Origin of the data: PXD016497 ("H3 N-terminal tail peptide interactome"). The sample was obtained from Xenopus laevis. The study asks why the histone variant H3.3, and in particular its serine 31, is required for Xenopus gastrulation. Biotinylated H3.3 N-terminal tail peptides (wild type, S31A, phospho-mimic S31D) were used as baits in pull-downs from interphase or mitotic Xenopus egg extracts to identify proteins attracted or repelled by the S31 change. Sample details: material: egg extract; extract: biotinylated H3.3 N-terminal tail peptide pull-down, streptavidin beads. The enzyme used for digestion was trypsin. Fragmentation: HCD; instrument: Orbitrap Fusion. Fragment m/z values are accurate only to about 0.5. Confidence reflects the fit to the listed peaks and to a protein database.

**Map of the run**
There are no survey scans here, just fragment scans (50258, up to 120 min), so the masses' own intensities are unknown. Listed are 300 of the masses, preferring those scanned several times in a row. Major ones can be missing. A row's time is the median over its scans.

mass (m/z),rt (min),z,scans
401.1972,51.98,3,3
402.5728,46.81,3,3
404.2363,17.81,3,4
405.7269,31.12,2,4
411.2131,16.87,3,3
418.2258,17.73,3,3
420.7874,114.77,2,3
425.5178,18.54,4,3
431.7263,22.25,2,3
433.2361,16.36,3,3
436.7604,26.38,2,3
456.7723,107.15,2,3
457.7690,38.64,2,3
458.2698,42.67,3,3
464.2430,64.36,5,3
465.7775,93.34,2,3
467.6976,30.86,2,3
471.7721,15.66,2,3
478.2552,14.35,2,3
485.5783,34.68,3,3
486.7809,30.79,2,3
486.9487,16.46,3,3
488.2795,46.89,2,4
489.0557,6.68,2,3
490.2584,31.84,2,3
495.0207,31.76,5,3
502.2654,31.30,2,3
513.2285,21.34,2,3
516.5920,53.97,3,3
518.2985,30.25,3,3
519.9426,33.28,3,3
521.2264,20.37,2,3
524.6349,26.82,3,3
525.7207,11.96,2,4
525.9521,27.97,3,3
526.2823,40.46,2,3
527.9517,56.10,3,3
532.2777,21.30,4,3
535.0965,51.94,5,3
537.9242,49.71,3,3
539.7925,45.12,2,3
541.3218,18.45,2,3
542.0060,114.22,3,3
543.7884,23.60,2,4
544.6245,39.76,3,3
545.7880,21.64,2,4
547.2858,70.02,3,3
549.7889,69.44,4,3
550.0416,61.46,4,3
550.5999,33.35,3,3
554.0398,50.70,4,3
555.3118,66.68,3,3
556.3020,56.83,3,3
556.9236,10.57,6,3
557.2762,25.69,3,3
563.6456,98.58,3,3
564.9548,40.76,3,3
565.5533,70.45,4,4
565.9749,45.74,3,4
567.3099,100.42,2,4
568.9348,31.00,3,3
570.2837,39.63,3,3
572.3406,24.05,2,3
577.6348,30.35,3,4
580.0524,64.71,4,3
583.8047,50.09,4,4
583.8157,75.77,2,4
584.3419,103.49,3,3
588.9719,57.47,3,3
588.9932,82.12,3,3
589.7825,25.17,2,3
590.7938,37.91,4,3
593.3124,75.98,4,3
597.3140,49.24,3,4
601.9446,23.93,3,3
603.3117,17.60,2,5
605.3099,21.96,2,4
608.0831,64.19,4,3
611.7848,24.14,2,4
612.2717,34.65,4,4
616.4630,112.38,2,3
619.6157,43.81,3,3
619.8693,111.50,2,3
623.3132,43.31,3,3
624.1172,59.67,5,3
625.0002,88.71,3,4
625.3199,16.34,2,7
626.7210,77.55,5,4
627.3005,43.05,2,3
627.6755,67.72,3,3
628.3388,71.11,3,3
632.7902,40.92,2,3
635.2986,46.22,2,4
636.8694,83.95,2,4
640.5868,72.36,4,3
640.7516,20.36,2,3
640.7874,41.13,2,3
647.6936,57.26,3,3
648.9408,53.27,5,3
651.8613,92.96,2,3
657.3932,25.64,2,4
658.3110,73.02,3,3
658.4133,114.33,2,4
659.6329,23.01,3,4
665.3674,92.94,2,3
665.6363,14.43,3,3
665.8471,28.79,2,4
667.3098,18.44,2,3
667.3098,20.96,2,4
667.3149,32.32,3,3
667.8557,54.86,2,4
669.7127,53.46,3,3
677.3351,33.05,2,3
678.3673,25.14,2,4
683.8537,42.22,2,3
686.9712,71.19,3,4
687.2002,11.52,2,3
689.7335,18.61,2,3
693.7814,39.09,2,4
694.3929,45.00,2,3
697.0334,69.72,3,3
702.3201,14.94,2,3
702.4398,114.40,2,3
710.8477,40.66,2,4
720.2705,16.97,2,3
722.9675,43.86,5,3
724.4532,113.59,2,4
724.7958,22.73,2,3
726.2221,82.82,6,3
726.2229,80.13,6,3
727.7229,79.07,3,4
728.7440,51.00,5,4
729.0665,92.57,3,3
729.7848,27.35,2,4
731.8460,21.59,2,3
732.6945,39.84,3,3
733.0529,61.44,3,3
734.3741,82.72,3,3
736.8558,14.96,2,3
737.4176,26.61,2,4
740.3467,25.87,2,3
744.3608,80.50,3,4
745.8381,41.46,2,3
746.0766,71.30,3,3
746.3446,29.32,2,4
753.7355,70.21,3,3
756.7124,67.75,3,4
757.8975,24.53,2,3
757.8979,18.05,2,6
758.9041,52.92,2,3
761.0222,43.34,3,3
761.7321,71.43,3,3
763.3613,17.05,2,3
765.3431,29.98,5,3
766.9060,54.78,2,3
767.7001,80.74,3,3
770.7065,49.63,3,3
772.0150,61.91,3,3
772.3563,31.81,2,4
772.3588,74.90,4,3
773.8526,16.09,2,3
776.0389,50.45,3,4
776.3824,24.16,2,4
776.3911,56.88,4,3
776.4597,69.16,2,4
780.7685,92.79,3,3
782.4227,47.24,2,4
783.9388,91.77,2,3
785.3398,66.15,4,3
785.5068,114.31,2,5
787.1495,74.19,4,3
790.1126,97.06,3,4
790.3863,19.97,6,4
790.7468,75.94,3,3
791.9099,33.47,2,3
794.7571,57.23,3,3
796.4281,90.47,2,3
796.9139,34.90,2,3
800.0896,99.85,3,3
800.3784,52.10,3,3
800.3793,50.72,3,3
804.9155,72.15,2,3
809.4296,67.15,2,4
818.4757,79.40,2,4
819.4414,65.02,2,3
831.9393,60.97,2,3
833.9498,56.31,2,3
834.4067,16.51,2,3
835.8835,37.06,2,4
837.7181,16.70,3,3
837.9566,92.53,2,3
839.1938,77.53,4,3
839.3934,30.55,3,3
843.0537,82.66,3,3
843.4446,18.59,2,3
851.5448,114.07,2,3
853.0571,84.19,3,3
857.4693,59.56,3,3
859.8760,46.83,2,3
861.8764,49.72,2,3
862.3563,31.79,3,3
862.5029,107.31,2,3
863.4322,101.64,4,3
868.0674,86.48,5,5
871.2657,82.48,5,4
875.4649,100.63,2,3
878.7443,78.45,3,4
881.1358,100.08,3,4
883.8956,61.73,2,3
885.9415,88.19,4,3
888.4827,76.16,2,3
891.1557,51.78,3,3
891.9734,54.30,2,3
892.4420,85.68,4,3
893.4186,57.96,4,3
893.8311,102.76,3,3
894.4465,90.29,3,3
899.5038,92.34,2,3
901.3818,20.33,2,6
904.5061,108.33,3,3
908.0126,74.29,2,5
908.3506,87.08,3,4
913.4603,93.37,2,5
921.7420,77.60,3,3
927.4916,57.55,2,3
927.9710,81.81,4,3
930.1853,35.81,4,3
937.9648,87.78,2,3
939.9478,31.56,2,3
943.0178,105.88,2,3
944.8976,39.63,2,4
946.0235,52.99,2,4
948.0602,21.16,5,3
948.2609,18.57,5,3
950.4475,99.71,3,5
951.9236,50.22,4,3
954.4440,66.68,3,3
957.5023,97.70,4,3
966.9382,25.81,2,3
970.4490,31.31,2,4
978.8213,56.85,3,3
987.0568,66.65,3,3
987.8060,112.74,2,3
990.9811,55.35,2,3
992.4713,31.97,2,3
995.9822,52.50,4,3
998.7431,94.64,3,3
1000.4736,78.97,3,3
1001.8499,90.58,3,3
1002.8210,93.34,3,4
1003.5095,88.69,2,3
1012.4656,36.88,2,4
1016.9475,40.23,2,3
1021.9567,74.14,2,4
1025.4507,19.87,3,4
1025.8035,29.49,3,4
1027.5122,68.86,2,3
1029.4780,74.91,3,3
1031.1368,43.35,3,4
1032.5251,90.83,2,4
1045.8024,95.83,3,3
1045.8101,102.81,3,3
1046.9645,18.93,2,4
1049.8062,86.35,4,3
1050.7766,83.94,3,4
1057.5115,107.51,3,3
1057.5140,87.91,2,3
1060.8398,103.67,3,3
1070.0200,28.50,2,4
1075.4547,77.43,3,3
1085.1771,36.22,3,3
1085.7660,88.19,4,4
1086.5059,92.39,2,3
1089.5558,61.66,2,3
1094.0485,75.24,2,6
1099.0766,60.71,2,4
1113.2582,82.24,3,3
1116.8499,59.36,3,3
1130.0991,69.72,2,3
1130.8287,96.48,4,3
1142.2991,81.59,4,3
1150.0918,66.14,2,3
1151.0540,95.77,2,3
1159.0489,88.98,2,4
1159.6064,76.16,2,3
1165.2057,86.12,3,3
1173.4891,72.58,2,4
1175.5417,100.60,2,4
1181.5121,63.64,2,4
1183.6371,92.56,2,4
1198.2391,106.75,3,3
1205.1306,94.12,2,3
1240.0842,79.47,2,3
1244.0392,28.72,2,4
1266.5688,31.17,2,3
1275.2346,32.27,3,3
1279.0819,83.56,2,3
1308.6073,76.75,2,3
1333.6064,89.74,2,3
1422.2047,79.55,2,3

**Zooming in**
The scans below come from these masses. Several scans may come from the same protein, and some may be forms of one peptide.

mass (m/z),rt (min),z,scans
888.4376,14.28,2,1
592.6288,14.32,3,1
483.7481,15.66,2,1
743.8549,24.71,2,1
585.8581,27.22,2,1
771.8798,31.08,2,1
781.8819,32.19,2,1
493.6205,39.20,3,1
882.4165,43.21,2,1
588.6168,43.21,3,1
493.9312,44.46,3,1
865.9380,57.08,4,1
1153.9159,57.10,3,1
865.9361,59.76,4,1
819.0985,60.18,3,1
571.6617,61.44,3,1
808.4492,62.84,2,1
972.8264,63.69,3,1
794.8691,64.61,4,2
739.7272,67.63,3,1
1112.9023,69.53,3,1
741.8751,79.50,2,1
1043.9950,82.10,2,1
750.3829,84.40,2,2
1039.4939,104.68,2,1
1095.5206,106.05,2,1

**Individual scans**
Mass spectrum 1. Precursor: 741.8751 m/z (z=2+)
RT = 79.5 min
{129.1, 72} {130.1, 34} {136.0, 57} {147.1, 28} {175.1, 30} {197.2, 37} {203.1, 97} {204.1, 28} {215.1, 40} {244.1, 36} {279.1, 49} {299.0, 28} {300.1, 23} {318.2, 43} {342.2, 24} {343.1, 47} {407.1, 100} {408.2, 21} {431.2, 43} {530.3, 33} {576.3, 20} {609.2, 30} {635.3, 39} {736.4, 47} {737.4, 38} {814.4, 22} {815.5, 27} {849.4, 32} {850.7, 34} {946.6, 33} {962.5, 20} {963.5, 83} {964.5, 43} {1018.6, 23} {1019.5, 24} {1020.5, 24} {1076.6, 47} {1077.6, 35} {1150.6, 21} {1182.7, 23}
Assignment: MM(ox)QINLTGFLNGK
P(correct): 0.60
Runners-up: M(ox)MQINLTGFLNGK 0.40
Localization is not certain.
Source protein: Serine/arginine repetitive matrix protein 1 (srrm1.S, A0A8J1MBL5)
Ion assignments (best match): 407.1 (b3), 963.5 (y9), 129.1 (y1-H2O), 279.1 (b2), 1076.6 (y10), 736.4 (y7), 431.2 (y4), 318.2 (y3), 964.5 (y9 iso1), 635.3 (y6), 1077.6 (y10 iso1), 849.4 (y8), 147.1 (y1), 408.2 (b3 iso1)

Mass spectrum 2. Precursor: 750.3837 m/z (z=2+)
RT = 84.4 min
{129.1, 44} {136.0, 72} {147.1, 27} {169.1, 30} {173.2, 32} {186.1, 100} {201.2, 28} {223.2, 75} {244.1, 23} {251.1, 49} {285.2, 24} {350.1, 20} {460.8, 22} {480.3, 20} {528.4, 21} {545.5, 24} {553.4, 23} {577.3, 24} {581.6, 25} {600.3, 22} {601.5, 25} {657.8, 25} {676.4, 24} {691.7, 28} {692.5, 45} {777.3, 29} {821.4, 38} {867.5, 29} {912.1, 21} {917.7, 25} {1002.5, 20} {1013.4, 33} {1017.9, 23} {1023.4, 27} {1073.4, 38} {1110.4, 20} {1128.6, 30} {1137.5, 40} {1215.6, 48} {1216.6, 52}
Assignment: ANVSDFLAEMFKK
P(correct): 0.99
Source protein: Cytoskeleton-associated protein 5-A (ckap5-a, Q9PT63)
Ion assignments: 186.1 (b2), 1215.6 (y10), 129.1 (y1-H2O), 1013.4 (y8), 169.1 (b2-NH3), 1128.6 (y9), 147.1 (y1), 657.8 (y11²⁺), 285.2 (b3), 553.4 (y4)

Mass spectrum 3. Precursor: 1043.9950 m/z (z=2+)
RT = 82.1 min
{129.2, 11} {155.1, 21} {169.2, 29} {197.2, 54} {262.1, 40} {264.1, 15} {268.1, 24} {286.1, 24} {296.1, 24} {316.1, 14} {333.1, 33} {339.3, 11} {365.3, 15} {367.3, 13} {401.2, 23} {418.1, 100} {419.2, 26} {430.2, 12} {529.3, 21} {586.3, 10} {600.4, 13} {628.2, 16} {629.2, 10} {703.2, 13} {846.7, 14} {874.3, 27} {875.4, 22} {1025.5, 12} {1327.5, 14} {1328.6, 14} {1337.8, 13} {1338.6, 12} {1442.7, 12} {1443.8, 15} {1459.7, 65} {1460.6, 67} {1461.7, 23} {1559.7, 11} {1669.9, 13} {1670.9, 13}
Assignment: FNAPVVPSSFHFGNPAPGMN
P(correct): 0.90
Source protein: a variant or close relative of Importin 7 L homeolog (ipo7.L, O42480)
Ion assignments: 418.1 (y4), 1460.6 (y14 iso1), 1459.7 (y14), 262.1 (b2), 333.1 (b3), 419.2 (y4 iso1), 401.2 (y4-NH3), 529.3 (b5), 628.2 (b6), 264.1 (y2), 316.1 (b3-NH3), 600.4 (a6), 430.2 (b4), 586.3 (y6)

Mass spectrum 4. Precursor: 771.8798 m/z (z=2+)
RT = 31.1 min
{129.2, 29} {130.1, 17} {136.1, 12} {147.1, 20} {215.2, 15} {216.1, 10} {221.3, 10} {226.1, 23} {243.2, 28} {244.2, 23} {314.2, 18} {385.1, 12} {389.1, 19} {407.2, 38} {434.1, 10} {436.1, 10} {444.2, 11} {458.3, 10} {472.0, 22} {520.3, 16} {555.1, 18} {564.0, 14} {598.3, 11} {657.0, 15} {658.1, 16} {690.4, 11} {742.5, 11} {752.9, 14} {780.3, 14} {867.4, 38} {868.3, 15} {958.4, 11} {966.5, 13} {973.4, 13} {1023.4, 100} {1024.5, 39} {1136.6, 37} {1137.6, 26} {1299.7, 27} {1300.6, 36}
Assignment: DKYIGVSSEGAGGFR
P(correct): 0.99
Source protein: Clathrin interactor 1 S homeolog (clint1.S, Q63ZU4)
Ion assignments: 1023.4 (y11), 1024.5 (y11 iso1), 407.2 (b3), 867.4 (y9), 1136.6 (y12), 1299.7 (y13), 1137.6 (y12 iso1), 226.1 (b2-H2O), 389.1 (b3-H2O), 520.3 (b4), 868.3 (y9 iso1), 780.3 (y8), 966.5 (y10), 136.1 (immonium Y), 434.1 (y9²⁺), 436.1 (y4)

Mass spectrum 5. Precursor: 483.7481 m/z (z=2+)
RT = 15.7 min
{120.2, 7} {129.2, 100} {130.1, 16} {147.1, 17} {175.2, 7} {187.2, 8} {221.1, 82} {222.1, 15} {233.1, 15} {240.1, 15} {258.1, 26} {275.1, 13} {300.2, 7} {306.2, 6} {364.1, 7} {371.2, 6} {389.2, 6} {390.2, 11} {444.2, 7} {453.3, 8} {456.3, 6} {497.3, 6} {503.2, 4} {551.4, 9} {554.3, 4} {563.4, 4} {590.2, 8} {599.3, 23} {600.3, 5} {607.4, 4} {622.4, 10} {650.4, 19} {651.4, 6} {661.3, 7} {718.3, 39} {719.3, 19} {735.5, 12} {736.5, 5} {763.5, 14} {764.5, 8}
Assignment: TFGASLDQK
P(correct): 0.99
Source protein: Alkylglycerone-phosphate synthase (agps.L, Q6DFB5)
Ion assignments: 129.2 (y1-H2O or y2-H2O²⁺), 221.1 (a2), 718.3 (y7), 258.1 (y2-NH3), 719.3 (y7 iso1), 147.1 (y1), 275.1 (y2), 390.2 (y3), 590.2 (y5), 661.3 (y6), 306.2 (b3), 503.2 (y4)

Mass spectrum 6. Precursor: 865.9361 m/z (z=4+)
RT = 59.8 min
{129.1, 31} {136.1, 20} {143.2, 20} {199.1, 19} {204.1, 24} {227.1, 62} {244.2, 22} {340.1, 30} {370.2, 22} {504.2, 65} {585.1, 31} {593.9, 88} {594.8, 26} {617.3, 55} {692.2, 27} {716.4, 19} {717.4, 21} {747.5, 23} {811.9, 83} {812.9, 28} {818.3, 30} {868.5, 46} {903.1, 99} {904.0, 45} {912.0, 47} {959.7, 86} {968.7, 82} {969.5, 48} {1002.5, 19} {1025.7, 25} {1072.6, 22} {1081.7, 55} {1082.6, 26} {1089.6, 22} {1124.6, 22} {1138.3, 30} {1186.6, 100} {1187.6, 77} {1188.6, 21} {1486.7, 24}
Assignment: AVLGNKEHQSEN(deam)GQEISLPELPSGQTVIGQDGK
P(correct): 0.60
Runners-up: AVLGN(deam)KEHQSENGQEISLPELPSGQTVIGQDGK 0.10; AVLGNKEHQ(deam)SENGQEISLPELPSGQTVIGQDGK 0.05; AVLGNKEHQSENGQ(deam)EISLPELPSGQTVIGQDGK 0.05
Localization is not certain.
Source protein: Uncharacterized protein LOC100049128 isoform X1 (siva1.S, A0A8J1LMK9)
Ion assignments (best match): 1186.6 (y12), 903.1 (b17-H2O²⁺), 593.9 (y12²⁺), 811.9 (b15²⁺), 968.7 (b18²⁺), 1187.6 (y12 iso1), 504.2 (y5), 617.3 (y6), 1081.7 (b20²⁺), 912.0 (b17²⁺), 868.5 (b16²⁺), 129.1 (y1-H2O), 1138.3 (b21²⁺), 204.1 (y2), 747.5 (b14²⁺), 1072.6 (b20-H2O²⁺ or y11-NH3), 1089.6 (y11), 143.2 (a2), 1002.5 (y10), 716.4 (y7)

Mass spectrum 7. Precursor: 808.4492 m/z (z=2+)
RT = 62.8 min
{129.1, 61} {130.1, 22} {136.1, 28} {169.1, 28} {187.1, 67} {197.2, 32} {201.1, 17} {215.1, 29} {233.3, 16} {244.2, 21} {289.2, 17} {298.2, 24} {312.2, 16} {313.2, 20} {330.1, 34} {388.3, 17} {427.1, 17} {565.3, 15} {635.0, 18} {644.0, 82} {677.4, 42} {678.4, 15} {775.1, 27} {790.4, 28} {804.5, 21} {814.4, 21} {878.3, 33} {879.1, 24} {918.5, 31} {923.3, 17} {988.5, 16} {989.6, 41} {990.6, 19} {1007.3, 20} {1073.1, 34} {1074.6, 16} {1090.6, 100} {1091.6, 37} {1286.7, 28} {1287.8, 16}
Assignment: TLDPVTAQLTSTVAAK
P(correct): 0.99
Source protein: Enhancer of mRNA-decapping protein 4 (edc4.S, A0A8J0V5Y7)
Ion assignments: 1090.6 (y11), 644.0 (y13²⁺), 187.1 (a2), 129.1 (y1-H2O), 677.4 (y7), 989.6 (y10), 1091.6 (y11 iso1), 330.1 (b3), 197.2 (b2-H2O), 918.5 (y9), 215.1 (b2), 790.4 (y8), 1286.7 (y13), 990.6 (y10 iso1), 635.0 (y13-H2O²⁺), 201.1 (y2-NH3), 289.2 (y3), 427.1 (b4), 388.3 (y4), 312.2 (b3-H2O), 1287.8 (y13 iso1), 678.4 (y7 iso1)

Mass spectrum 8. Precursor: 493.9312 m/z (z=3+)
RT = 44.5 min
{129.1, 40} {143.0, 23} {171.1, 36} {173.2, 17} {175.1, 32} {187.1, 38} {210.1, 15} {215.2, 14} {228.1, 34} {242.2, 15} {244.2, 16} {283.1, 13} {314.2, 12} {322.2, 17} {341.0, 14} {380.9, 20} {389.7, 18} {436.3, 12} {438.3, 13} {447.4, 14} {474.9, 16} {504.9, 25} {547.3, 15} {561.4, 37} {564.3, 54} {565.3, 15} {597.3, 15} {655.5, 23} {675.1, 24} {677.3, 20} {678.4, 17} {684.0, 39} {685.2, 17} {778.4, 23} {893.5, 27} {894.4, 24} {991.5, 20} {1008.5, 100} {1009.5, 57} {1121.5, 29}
Assignment: IGSTIDDTINKFR
P(correct): 0.99
Source protein: Clathrin interactor 1 S homeolog (clint1.S, Q63ZU4)
Ion assignments: 1008.5 (y8), 1009.5 (y8 iso1), 564.3 (y4), 684.0 (y12²⁺), 561.4 (y9²⁺), 171.1 (b2), 175.1 (y1), 1121.5 (y9), 893.5 (y7), 504.9 (y8²⁺), 655.5 (y11²⁺), 143.0 (a2), 778.4 (y6), 380.9 (y6-H2O²⁺), 677.3 (y5), 991.5 (y8-NH3), 389.7 (y6²⁺), 322.2 (y2), 565.3 (y4 iso1), 547.3 (y4-NH3), 447.4 (y7²⁺), 438.3 (y7-H2O²⁺)

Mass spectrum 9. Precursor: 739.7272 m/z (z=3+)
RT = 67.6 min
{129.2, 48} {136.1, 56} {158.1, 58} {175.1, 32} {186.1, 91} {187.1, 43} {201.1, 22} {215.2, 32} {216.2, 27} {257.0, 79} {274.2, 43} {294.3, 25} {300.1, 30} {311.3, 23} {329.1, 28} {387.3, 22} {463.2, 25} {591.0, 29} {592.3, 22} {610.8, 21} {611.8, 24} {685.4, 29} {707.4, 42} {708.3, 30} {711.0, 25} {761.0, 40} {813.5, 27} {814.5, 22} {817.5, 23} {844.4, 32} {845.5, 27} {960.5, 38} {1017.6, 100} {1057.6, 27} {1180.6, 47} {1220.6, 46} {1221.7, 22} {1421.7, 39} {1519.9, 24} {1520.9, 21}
Assignment: NAALNTIVTVYNVHGEQVFK
P(correct): 0.90
Source protein: Cytoskeleton-associated protein 5-A (ckap5-a, Q9PT63)
Ion assignments: 186.1 (b2), 257.0 (b3), 158.1 (a2), 136.1 (immonium Y), 129.2 (b3²⁺ or y1-H2O), 1220.6 (y10), 707.4 (y6), 844.4 (y7), 1057.6 (y9), 711.0 (y12²⁺), 294.3 (y2), 1519.9 (y13), 1221.7 (y10 iso1), 610.8 (y10²⁺), 1520.9 (y13 iso1)

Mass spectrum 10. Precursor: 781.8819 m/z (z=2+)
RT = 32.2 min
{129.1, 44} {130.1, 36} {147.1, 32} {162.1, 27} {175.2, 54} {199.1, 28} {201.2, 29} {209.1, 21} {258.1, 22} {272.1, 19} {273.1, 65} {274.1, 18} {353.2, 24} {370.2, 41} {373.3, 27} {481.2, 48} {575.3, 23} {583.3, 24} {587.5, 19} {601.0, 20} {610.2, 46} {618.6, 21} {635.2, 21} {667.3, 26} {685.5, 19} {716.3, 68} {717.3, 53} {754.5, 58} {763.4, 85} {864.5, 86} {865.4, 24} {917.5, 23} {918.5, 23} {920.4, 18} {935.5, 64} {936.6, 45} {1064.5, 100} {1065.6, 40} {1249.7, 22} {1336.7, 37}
Assignment: EPSGQEATSTSDLLK
P(correct): 0.99
Source protein: Serine/arginine repetitive matrix protein 1 (srrm1.S, A0A8J1MBL5)
Ion assignments: 1064.5 (y10), 864.5 (y8), 763.4 (y7), 935.5 (y9), 481.2 (b5-H2O), 610.2 (b6-H2O), 936.6 (y9 iso1), 129.1 (y1-H2O), 1065.6 (y10 iso1), 1336.7 (y13), 147.1 (y1), 199.1 (a2), 373.3 (y3), 865.4 (y8 iso1), 353.2 (b4-H2O), 918.5 (y9-NH3), 575.3 (y5), 917.5 (y9-H2O), 1249.7 (y12), 209.1 (b2-H2O)

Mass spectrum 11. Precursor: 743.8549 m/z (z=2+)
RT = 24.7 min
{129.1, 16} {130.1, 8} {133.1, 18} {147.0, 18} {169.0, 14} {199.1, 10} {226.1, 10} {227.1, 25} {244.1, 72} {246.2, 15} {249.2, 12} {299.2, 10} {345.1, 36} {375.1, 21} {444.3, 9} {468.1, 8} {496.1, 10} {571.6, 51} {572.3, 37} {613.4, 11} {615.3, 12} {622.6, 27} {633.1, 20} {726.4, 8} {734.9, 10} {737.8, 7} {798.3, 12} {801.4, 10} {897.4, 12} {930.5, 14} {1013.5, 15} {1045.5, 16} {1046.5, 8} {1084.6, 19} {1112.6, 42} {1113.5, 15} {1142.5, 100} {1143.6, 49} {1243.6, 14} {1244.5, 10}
Assignment: DQTPDENDQVVVK
P(correct): 0.99
Source protein: Insulin-like growth factor 2 mRNA-binding protein 3-B (igf2bp3-b, O57526)
Ion assignments: 1142.5 (y10), 244.1 (b2), 571.6 (y10²⁺), 1143.6 (y10 iso1), 572.3 (y5), 345.1 (b3), 622.6 (y11²⁺), 227.1 (b2-NH3), 147.0 (y1), 129.1 (y1-H2O), 1045.5 (y9), 246.2 (y2), 1243.6 (y11), 930.5 (y8), 613.4 (y11-H2O²⁺), 1244.5 (y11 iso1), 801.4 (y7), 734.9 (precursor-H2O²⁺), 226.1 (b2-H2O), 444.3 (y4), 1046.5 (y9 iso1)

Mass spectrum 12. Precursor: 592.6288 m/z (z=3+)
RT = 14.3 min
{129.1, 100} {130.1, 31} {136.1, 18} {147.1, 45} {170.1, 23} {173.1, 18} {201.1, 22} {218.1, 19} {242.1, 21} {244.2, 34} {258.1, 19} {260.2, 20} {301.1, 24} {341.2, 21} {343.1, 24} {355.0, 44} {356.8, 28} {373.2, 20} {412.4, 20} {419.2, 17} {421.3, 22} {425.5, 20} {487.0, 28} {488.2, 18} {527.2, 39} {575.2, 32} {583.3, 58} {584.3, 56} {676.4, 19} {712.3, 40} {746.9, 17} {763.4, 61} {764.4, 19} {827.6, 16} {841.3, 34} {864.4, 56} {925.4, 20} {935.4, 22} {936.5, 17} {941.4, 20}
Against scan 10, this peptide measures about 213.12 Da heavier. Shared peaks include scan 10's y1, y3, y5, y7, y8 and y9.
Assignment: GREPSGQEATSTSDLLK
P(correct): 0.99
Source protein: Serine/arginine repetitive matrix protein 1 (srrm1.S, A0A8J1MBL5)
Ion assignments: 129.1 (y1-H2O), 763.4 (y7), 864.4 (y8), 147.1 (y1), 712.3 (b7), 527.2 (b5), 841.3 (b8), 575.2 (y5), 356.8 (b7²⁺), 343.1 (b3), 935.4 (y9), 421.3 (b8²⁺), 242.1 (y2-H2O), 260.2 (y2), 373.2 (y3), 764.4 (y7 iso1), 676.4 (y6)

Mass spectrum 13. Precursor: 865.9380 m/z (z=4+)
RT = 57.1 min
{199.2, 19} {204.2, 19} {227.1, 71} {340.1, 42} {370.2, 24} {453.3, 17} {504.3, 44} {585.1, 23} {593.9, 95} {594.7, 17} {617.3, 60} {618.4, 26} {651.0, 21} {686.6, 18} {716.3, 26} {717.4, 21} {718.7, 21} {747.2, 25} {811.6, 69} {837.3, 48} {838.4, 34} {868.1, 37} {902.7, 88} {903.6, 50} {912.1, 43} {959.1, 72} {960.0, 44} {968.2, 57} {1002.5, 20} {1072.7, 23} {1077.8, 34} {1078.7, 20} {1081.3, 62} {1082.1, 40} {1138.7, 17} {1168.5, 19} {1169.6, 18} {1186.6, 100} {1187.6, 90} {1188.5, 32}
Assignment: AVLGNKEHQSENGQEISLPELPSGQTVIGQDGK at M+1
P(correct): 0.40
Runners-up: AVLGNKEHQSEN(deam)GQEISLPELPSGQTVIGQDGK 0.35; AVLGN(deam)KEHQSENGQEISLPELPSGQTVIGQDGK 0.05
Source protein: Uncharacterized protein LOC100049128 isoform X1 (siva1.S, A0A8J1LMK9), if the peptide is right
Ion assignments (best match): 1186.6 (y12), 593.9 (y12²⁺), 1187.6 (y12 iso1), 902.7 (b17-H2O²⁺), 811.6 (b15²⁺), 1081.3 (b20²⁺), 617.3 (y6), 968.2 (b18²⁺), 504.3 (y5), 868.1 (b16²⁺), 618.4 (y6 iso1), 716.3 (y7), 747.2 (b14²⁺), 1002.5 (y10), 204.2 (y2), 1168.5 (y12-H2O), 1169.6 (y12-H2O iso1)

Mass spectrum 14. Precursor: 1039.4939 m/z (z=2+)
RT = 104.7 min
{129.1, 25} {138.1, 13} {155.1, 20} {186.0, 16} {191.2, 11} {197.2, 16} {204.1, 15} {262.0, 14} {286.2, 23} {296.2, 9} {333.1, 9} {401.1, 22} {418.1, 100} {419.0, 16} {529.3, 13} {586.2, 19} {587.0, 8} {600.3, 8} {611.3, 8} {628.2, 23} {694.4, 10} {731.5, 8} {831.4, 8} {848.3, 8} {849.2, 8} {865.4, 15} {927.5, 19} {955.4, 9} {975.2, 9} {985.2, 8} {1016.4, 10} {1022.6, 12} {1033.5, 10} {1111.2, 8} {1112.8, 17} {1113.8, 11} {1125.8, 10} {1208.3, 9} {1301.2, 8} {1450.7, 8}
Assignment: FNAPVVPSTFNFGNPAPGMN
P(correct): 0.90
Source protein: Importin 7 L homeolog (ipo7.L, O42480)
Ion assignments: 418.1 (y4), 628.2 (b6), 401.1 (y4-NH3), 586.2 (y6), 419.0 (y4 iso1), 262.0 (b2), 529.3 (b5), 333.1 (b3), 587.0 (y6 iso1), 611.3 (b6-NH3), 1450.7 (y14), 600.3 (a6)

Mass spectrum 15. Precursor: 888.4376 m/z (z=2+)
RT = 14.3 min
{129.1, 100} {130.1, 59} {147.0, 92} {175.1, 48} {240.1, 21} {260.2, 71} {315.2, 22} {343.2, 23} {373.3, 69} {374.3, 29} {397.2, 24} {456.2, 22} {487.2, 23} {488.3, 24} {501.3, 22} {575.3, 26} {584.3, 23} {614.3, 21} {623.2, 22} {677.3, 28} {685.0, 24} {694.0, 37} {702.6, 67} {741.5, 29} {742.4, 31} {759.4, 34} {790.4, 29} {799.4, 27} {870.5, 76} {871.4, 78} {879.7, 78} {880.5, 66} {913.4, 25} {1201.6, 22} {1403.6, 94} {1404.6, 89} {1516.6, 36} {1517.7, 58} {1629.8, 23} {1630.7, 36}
Same neutral mass as scan 12, at another charge and at about the same time. Shared peaks include that scan's b3, y1, y2, y3 and y5.
Assignment: GREPSGQEATSTSDLLK
P(correct): 0.90
Source protein: Serine/arginine repetitive matrix protein 1 (srrm1.S, A0A8J1MBL5)
Ion assignments: 129.1 (y1-H2O), 1403.6 (b14), 147.0 (y1), 1404.6 (b14 iso1), 879.7 (precursor-H2O²⁺), 260.2 (y2), 373.3 (y3), 702.6 (b14²⁺), 1516.6 (b15), 575.3 (y5), 488.3 (y4), 584.3 (b6), 343.2 (b3), 1629.8 (b16), 1201.6 (b12), 315.2 (a3)

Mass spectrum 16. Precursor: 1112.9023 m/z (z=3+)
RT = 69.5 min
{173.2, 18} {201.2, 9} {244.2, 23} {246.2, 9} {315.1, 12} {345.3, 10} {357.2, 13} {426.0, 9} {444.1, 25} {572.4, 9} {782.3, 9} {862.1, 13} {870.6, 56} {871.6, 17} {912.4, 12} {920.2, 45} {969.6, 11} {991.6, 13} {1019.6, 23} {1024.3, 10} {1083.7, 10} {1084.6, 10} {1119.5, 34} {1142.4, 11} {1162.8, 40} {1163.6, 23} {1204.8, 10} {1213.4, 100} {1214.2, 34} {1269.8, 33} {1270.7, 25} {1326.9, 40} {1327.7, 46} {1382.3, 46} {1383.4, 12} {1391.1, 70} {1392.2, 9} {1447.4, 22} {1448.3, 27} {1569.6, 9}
Relative to scan 11, this peptide measures about 1849.99 Da heavier. Shared peaks include scan 11's y2, y5 and y10.
Assignment: TVNELQNLTSAEVVVPRDQTPDENDQVVVK
P(correct): 0.99
Source protein: Insulin-like growth factor 2 mRNA-binding protein 3-B (igf2bp3-b, O57526)
Ion assignments: 1213.4 (y22²⁺), 1391.1 (y25²⁺), 870.6 (y15²⁺), 920.2 (y16²⁺), 1326.9 (y24²⁺), 1162.8 (y21²⁺), 1119.5 (y20²⁺), 1269.8 (y23²⁺), 444.1 (b4 or y4), 1447.4 (y26²⁺ or b26²⁺), 173.2 (y3²⁺ or a2), 912.4 (b8), 315.1 (b3), 969.6 (y17²⁺), 1142.4 (y10), 1083.7 (y19²⁺), 345.3 (y3), 782.3 (b7-NH3), 572.4 (y5), 201.2 (b2), 246.2 (y2)

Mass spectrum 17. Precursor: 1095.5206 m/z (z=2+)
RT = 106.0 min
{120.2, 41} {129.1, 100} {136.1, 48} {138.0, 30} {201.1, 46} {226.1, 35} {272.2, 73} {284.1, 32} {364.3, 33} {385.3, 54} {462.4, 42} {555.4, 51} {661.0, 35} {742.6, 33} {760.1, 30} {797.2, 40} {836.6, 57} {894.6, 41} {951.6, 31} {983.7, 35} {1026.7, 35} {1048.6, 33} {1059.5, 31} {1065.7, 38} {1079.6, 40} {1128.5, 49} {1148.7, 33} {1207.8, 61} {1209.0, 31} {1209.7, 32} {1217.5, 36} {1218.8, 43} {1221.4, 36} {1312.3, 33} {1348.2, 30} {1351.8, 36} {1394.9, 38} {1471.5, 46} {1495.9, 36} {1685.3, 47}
Assignment: SSDEEFTWEQDPLAGIIPR
P(correct): 0.99
Source protein: Kinesin-like protein KIF11-B (kif11-b, P28025) (or a close relative)
Ion assignments: 272.2 (y2 or b3-H2O), 836.6 (y8), 385.3 (y3), 555.4 (y5), 120.2 (immonium F), 1079.6 (y10), 1394.9 (y12), 1495.9 (y13), 951.6 (y9)

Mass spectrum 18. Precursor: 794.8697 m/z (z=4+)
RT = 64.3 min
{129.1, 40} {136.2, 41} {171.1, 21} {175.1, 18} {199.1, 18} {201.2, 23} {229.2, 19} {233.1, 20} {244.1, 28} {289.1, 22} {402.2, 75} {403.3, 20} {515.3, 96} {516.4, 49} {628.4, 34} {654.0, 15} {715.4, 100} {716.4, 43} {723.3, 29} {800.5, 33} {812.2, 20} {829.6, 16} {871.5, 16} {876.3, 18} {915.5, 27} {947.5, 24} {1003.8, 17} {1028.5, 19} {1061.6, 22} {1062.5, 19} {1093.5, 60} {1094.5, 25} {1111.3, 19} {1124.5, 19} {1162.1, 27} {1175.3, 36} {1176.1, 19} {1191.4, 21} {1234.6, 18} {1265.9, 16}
Assignment: no confident match

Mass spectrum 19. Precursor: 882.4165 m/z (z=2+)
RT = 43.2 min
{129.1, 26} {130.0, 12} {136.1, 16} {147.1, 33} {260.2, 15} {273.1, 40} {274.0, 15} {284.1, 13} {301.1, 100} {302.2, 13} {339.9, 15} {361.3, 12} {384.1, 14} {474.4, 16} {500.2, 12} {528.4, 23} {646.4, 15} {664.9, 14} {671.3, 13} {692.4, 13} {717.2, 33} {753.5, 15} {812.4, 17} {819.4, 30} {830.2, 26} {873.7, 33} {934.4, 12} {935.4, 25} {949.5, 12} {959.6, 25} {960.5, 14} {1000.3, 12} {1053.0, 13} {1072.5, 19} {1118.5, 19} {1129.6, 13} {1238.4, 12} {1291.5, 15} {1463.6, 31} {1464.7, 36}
Assignment: HYTDEAIETDDLTIK
P(correct): 0.99
Source protein: Proteasome subunit alpha type-7-A (psma7-a, Q9PVY6) (or a close relative)
Ion assignments: 301.1 (b2), 273.1 (a2), 873.7 (precursor-H2O²⁺), 717.2 (b6), 147.1 (y1), 1463.6 (y13), 830.2 (b7), 129.1 (y1-H2O), 959.6 (b8), 1118.5 (y10), 812.4 (b7-H2O), 474.4 (y4), 136.1 (immonium Y), 260.2 (y2), 646.4 (b5), 384.1 (b3-H2O), 960.5 (b8 iso1), 361.3 (y3), 934.4 (y8)

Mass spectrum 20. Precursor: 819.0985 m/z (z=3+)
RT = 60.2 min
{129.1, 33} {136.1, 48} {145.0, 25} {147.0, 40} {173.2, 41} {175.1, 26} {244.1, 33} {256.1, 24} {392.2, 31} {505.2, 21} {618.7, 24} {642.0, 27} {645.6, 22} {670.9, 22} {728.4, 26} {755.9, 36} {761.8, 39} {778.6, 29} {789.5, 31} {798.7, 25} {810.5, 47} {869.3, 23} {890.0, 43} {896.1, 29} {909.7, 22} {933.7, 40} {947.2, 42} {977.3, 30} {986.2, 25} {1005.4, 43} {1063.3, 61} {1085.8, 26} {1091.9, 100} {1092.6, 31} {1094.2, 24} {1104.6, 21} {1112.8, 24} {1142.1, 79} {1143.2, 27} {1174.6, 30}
Assignment: ATTGDGSSILDRAVIEHNLLSASK
P(correct): 0.99
Source protein: COP9 signalosome complex subunit 4 (cops4.L, A2RRW9)
Ion assignments: 1091.9 (y21²⁺), 1142.1 (y22²⁺), 1063.3 (y20²⁺), 1005.4 (y19²⁺), 890.0 (y16²⁺), 173.2 (b2), 933.7 (y17²⁺), 147.0 (y1), 761.8 (y22³⁺), 129.1 (y1-H2O), 392.2 (y4), 977.3 (y18²⁺), 1174.6 (b12), 728.4 (y21³⁺), 145.0 (a2), 256.1 (b3-H2O), 869.3 (y8), 670.9 (y19³⁺), 505.2 (y5)

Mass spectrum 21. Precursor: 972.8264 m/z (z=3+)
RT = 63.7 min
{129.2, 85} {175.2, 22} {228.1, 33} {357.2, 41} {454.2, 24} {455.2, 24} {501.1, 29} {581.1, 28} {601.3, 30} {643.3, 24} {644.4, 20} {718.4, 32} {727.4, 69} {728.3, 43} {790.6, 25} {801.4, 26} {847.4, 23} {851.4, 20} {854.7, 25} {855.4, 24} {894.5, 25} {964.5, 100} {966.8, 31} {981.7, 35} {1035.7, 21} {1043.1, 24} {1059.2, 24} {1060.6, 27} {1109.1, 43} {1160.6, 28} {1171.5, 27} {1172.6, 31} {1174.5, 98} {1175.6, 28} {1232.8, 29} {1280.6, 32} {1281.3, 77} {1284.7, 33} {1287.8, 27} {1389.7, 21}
Assignment: VKEPFVQEATSTSDILNAMKPEPAADK
P(correct): 0.90
Source protein: a variant or close relative of Serine/arginine repetitive matrix protein 1 (srrm1.S, A0A8J1MBL5)
Ion assignments: 727.4 (y7), 1109.1 (y21²⁺), 357.2 (b3), 1284.7 (y12), 228.1 (b2), 1280.6 (y24²⁺), 966.8 (precursor-H2O³⁺), 601.3 (b5), 501.1 (y5), 1171.5 (y11), 894.5 (y17²⁺), 855.4 (y8), 454.2 (b4), 643.3 (y12²⁺), 851.4 (y16²⁺)

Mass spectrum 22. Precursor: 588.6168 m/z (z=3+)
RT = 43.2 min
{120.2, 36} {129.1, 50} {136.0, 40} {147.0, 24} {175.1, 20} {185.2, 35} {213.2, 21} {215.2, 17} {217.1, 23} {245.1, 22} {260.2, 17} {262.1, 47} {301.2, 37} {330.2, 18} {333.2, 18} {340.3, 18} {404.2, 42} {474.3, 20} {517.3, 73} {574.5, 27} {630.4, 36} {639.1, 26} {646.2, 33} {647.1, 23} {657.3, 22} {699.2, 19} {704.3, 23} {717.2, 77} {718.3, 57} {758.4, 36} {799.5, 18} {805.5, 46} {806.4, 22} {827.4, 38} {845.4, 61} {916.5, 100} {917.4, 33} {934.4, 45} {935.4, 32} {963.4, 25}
The same neutral mass as scan 19, in a different charge state and at about the same time. Shared peaks include that scan's b2, b5, b6, y1, y2, y4 and y8.
Assignment: HYTDEAIETDDLTIK
P(correct): 0.99
Source protein: Proteasome subunit alpha type-7-A (psma7-a, Q9PVY6) (or a close relative)
Ion assignments: 717.2 (b6), 517.3 (b4), 129.1 (y1-H2O), 805.5 (y7), 934.4 (y8), 136.0 (immonium Y), 301.2 (b2), 646.2 (b5), 935.4 (y8 iso1), 147.0 (y1), 704.3 (y6), 806.4 (y7 iso1), 474.3 (y4), 699.2 (b6-H2O), 260.2 (y2)

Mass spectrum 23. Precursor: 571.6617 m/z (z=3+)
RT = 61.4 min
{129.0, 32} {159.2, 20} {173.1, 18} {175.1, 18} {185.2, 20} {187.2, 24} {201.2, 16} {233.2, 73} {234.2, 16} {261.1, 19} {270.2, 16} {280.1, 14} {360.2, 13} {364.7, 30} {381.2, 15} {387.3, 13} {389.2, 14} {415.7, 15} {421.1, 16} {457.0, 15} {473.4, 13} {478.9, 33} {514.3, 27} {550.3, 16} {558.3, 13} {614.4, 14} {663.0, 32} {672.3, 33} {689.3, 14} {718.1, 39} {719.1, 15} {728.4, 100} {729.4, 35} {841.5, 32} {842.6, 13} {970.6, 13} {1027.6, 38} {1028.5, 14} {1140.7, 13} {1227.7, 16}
Assignment: FIQPSIGELPSALKGR
P(correct): 0.99
Source protein: Cytoskeleton-associated protein 5-A (ckap5-a, Q9PT63)
Ion assignments: 728.4 (y7), 233.2 (a2), 718.1 (y14-H2O²⁺), 1027.6 (y10), 729.4 (y7 iso1), 841.5 (y8), 663.0 (y13²⁺), 364.7 (y7²⁺), 514.3 (y10²⁺), 261.1 (b2), 175.1 (y1), 1227.7 (y12), 421.1 (y8²⁺), 381.2 (y11³⁺), 614.4 (y12²⁺), 1028.5 (y10 iso1), 389.2 (b3), 360.2 (y3), 473.4 (y4), 842.6 (y8 iso1), 1140.7 (y11), 970.6 (y9)

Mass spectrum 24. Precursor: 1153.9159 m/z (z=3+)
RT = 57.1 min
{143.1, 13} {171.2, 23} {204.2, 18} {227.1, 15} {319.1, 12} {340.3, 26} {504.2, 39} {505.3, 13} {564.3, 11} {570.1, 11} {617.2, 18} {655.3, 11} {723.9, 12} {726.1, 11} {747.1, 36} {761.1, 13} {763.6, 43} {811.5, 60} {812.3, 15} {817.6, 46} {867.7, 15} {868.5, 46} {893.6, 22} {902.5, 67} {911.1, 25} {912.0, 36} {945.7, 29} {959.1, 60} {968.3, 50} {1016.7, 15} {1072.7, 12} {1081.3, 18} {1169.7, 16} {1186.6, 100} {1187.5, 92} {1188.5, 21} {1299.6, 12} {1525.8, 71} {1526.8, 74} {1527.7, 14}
Assignment: AVLGNKEHQSENGQEISLPELPSGQTVIGQDGK
P(correct): 0.90
Source protein: Uncharacterized protein LOC100049128 isoform X1 (siva1.S, A0A8J1LMK9)
Ion assignments: 1186.6 (y12), 1187.5 (y12 iso1), 1526.8 (y15 iso1), 1525.8 (y15), 902.5 (b17-H2O²⁺), 959.1 (b18-H2O²⁺), 811.5 (b15²⁺), 968.3 (b18²⁺), 817.6 (y8), 763.6 (y15²⁺), 504.2 (y5), 747.1 (b14²⁺), 945.7 (y9), 171.2 (b2), 1081.3 (b20²⁺), 617.2 (y6), 204.2 (y2), 1169.7 (y12-NH3), 867.7 (b16²⁺), 1016.7 (b19²⁺), 143.1 (a2), 505.3 (y5 iso1), 1299.6 (y13), 319.1 (y3)

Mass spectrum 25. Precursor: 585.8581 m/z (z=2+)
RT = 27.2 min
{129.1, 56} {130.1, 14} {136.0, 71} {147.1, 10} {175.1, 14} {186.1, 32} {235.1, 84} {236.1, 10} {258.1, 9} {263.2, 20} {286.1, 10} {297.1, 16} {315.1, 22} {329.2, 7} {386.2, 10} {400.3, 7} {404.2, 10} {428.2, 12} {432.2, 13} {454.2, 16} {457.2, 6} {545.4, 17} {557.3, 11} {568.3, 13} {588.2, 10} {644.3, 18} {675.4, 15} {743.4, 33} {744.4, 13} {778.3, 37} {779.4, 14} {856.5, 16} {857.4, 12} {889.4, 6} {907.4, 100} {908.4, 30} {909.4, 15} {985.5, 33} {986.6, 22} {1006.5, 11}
Assignment: GKEIVVLGVEK
P(correct): 0.99
Source protein: Proteasome subunit alpha type-7-A (psma7-a, Q9PVY6) (or a close relative)
Ion assignments: 129.1 (y1-H2O), 985.5 (y9), 743.4 (y7), 186.1 (b2), 986.6 (y9 iso1), 315.1 (b3), 644.3 (y6), 545.4 (y5), 856.5 (y8), 297.1 (b3-H2O), 744.4 (y7 iso1), 432.2 (y4), 428.2 (b4), 1006.5 (b10-H2O), 557.3 (y10²⁺), 147.1 (y1), 258.1 (y2-H2O), 400.3 (a4)

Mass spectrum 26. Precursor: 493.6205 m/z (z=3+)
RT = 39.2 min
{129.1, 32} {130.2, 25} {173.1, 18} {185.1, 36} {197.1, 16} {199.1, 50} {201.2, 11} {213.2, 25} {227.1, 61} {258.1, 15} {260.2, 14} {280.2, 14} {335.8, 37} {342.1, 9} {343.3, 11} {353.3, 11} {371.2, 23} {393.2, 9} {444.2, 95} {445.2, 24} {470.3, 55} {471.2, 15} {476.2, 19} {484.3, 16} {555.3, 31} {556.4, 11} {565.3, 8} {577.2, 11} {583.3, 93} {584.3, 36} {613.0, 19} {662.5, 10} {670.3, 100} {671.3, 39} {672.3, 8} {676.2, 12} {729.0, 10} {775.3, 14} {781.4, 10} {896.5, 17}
Assignment: KEIVIPEPEPSIK
P(correct): 0.99
Source protein: Serine/arginine repetitive matrix protein 1 (srrm1.S, A0A8J1MBL5)
Ion assignments: 670.3 (y6), 444.2 (y4), 583.3 (b5), 470.3 (b4), 671.3 (y6 iso1), 335.8 (y6²⁺), 584.3 (b5 iso1), 129.1 (y1-H2O), 445.2 (y4 iso1), 371.2 (b3), 896.5 (y8), 258.1 (b2), 471.2 (b4 iso1), 260.2 (y2), 676.2 (y12²⁺), 353.3 (b3-H2O), 343.3 (a3), 565.3 (b5-H2O)

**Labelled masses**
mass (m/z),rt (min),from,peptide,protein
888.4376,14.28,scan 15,GREPSGQEATSTSDLLK,srrm1.S
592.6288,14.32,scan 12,GREPSGQEATSTSDLLK,srrm1.S
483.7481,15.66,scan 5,TFGASLDQK,agps.L
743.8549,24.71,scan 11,DQTPDENDQVVVK,igf2bp3-b
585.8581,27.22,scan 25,GKEIVVLGVEK,psma7-a (or a close relative)
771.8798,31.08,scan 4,DKYIGVSSEGAGGFR,clint1.S
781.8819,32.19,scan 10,EPSGQEATSTSDLLK,srrm1.S
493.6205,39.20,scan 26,KEIVIPEPEPSIK,srrm1.S
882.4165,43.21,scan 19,HYTDEAIETDDLTIK,psma7-a (or a close relative)
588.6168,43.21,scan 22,HYTDEAIETDDLTIK,psma7-a (or a close relative)
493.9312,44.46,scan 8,IGSTIDDTINKFR,clint1.S
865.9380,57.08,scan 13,AVLGNKEHQSENGQEISLPELPSGQTVIGQDGK at M+1 (only a guess),"siva1.S, if the peptide is right"
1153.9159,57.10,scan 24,AVLGNKEHQSENGQEISLPELPSGQTVIGQDGK,siva1.S
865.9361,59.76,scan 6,AVLGNKEHQSEN(deam)GQEISLPELPSGQTVIGQDGK (site uncertain),siva1.S
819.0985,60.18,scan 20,ATTGDGSSILDRAVIEHNLLSASK,cops4.L
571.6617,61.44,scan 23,FIQPSIGELPSALKGR,ckap5-a
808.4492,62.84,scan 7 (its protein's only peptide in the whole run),TLDPVTAQLTSTVAAK,edc4.S (rests on one peptide)
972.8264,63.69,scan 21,VKEPFVQEATSTSDILNAMKPEPAADK,a variant or close relative of srrm1.S
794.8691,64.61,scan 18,unknown,-
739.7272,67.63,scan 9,NAALNTIVTVYNVHGEQVFK,ckap5-a
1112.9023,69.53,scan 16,TVNELQNLTSAEVVVPRDQTPDENDQVVVK,igf2bp3-b
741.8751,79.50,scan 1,MM(ox)QINLTGFLNGK (site uncertain),srrm1.S
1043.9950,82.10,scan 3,FNAPVVPSSFHFGNPAPGMN,a variant or close relative of ipo7.L
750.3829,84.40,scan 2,ANVSDFLAEMFKK,ckap5-a
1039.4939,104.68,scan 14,FNAPVVPSTFNFGNPAPGMN,ipo7.L
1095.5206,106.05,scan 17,SSDEEFTWEQDPLAGIIPR,kif11-b (or a close relative)

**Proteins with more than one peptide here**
- Scans 1, 10, 12, 15, 21 and 26: 5 peptides of Serine/arginine repetitive matrix protein 1 (srrm1.S, A0A8J1MBL5) or of its close relatives.
- Scans 2, 9 and 23: 3 peptides of Cytoskeleton-associated protein 5-A (ckap5-a, Q9PT63). These scans cover residues 889-904, 1417-1436 and 1859-1871 of its 2065 residues.
- Scans 3 and 14: 2 peptides of Importin 7 L homeolog (ipo7.L, O42480) or of its close relatives.
- Scans 4 and 8: 2 peptides of Clathrin interactor 1 S homeolog (clint1.S, Q63ZU4). These scans cover residues 157-171 and 208-220 of its 624 residues.
- Scans 11 and 16: 2 peptides of Insulin-like growth factor 2 mRNA-binding protein 3-B (igf2bp3-b, O57526). These scans cover residues 521-550 of its 593 residues.
- Scans 19, 22 and 25: 2 peptides of Proteasome subunit alpha type-7-A (psma7-a, Q9PVY6). These scans cover residues 37-47 and 175-189 of its 248 residues. Each could also come from a close relative.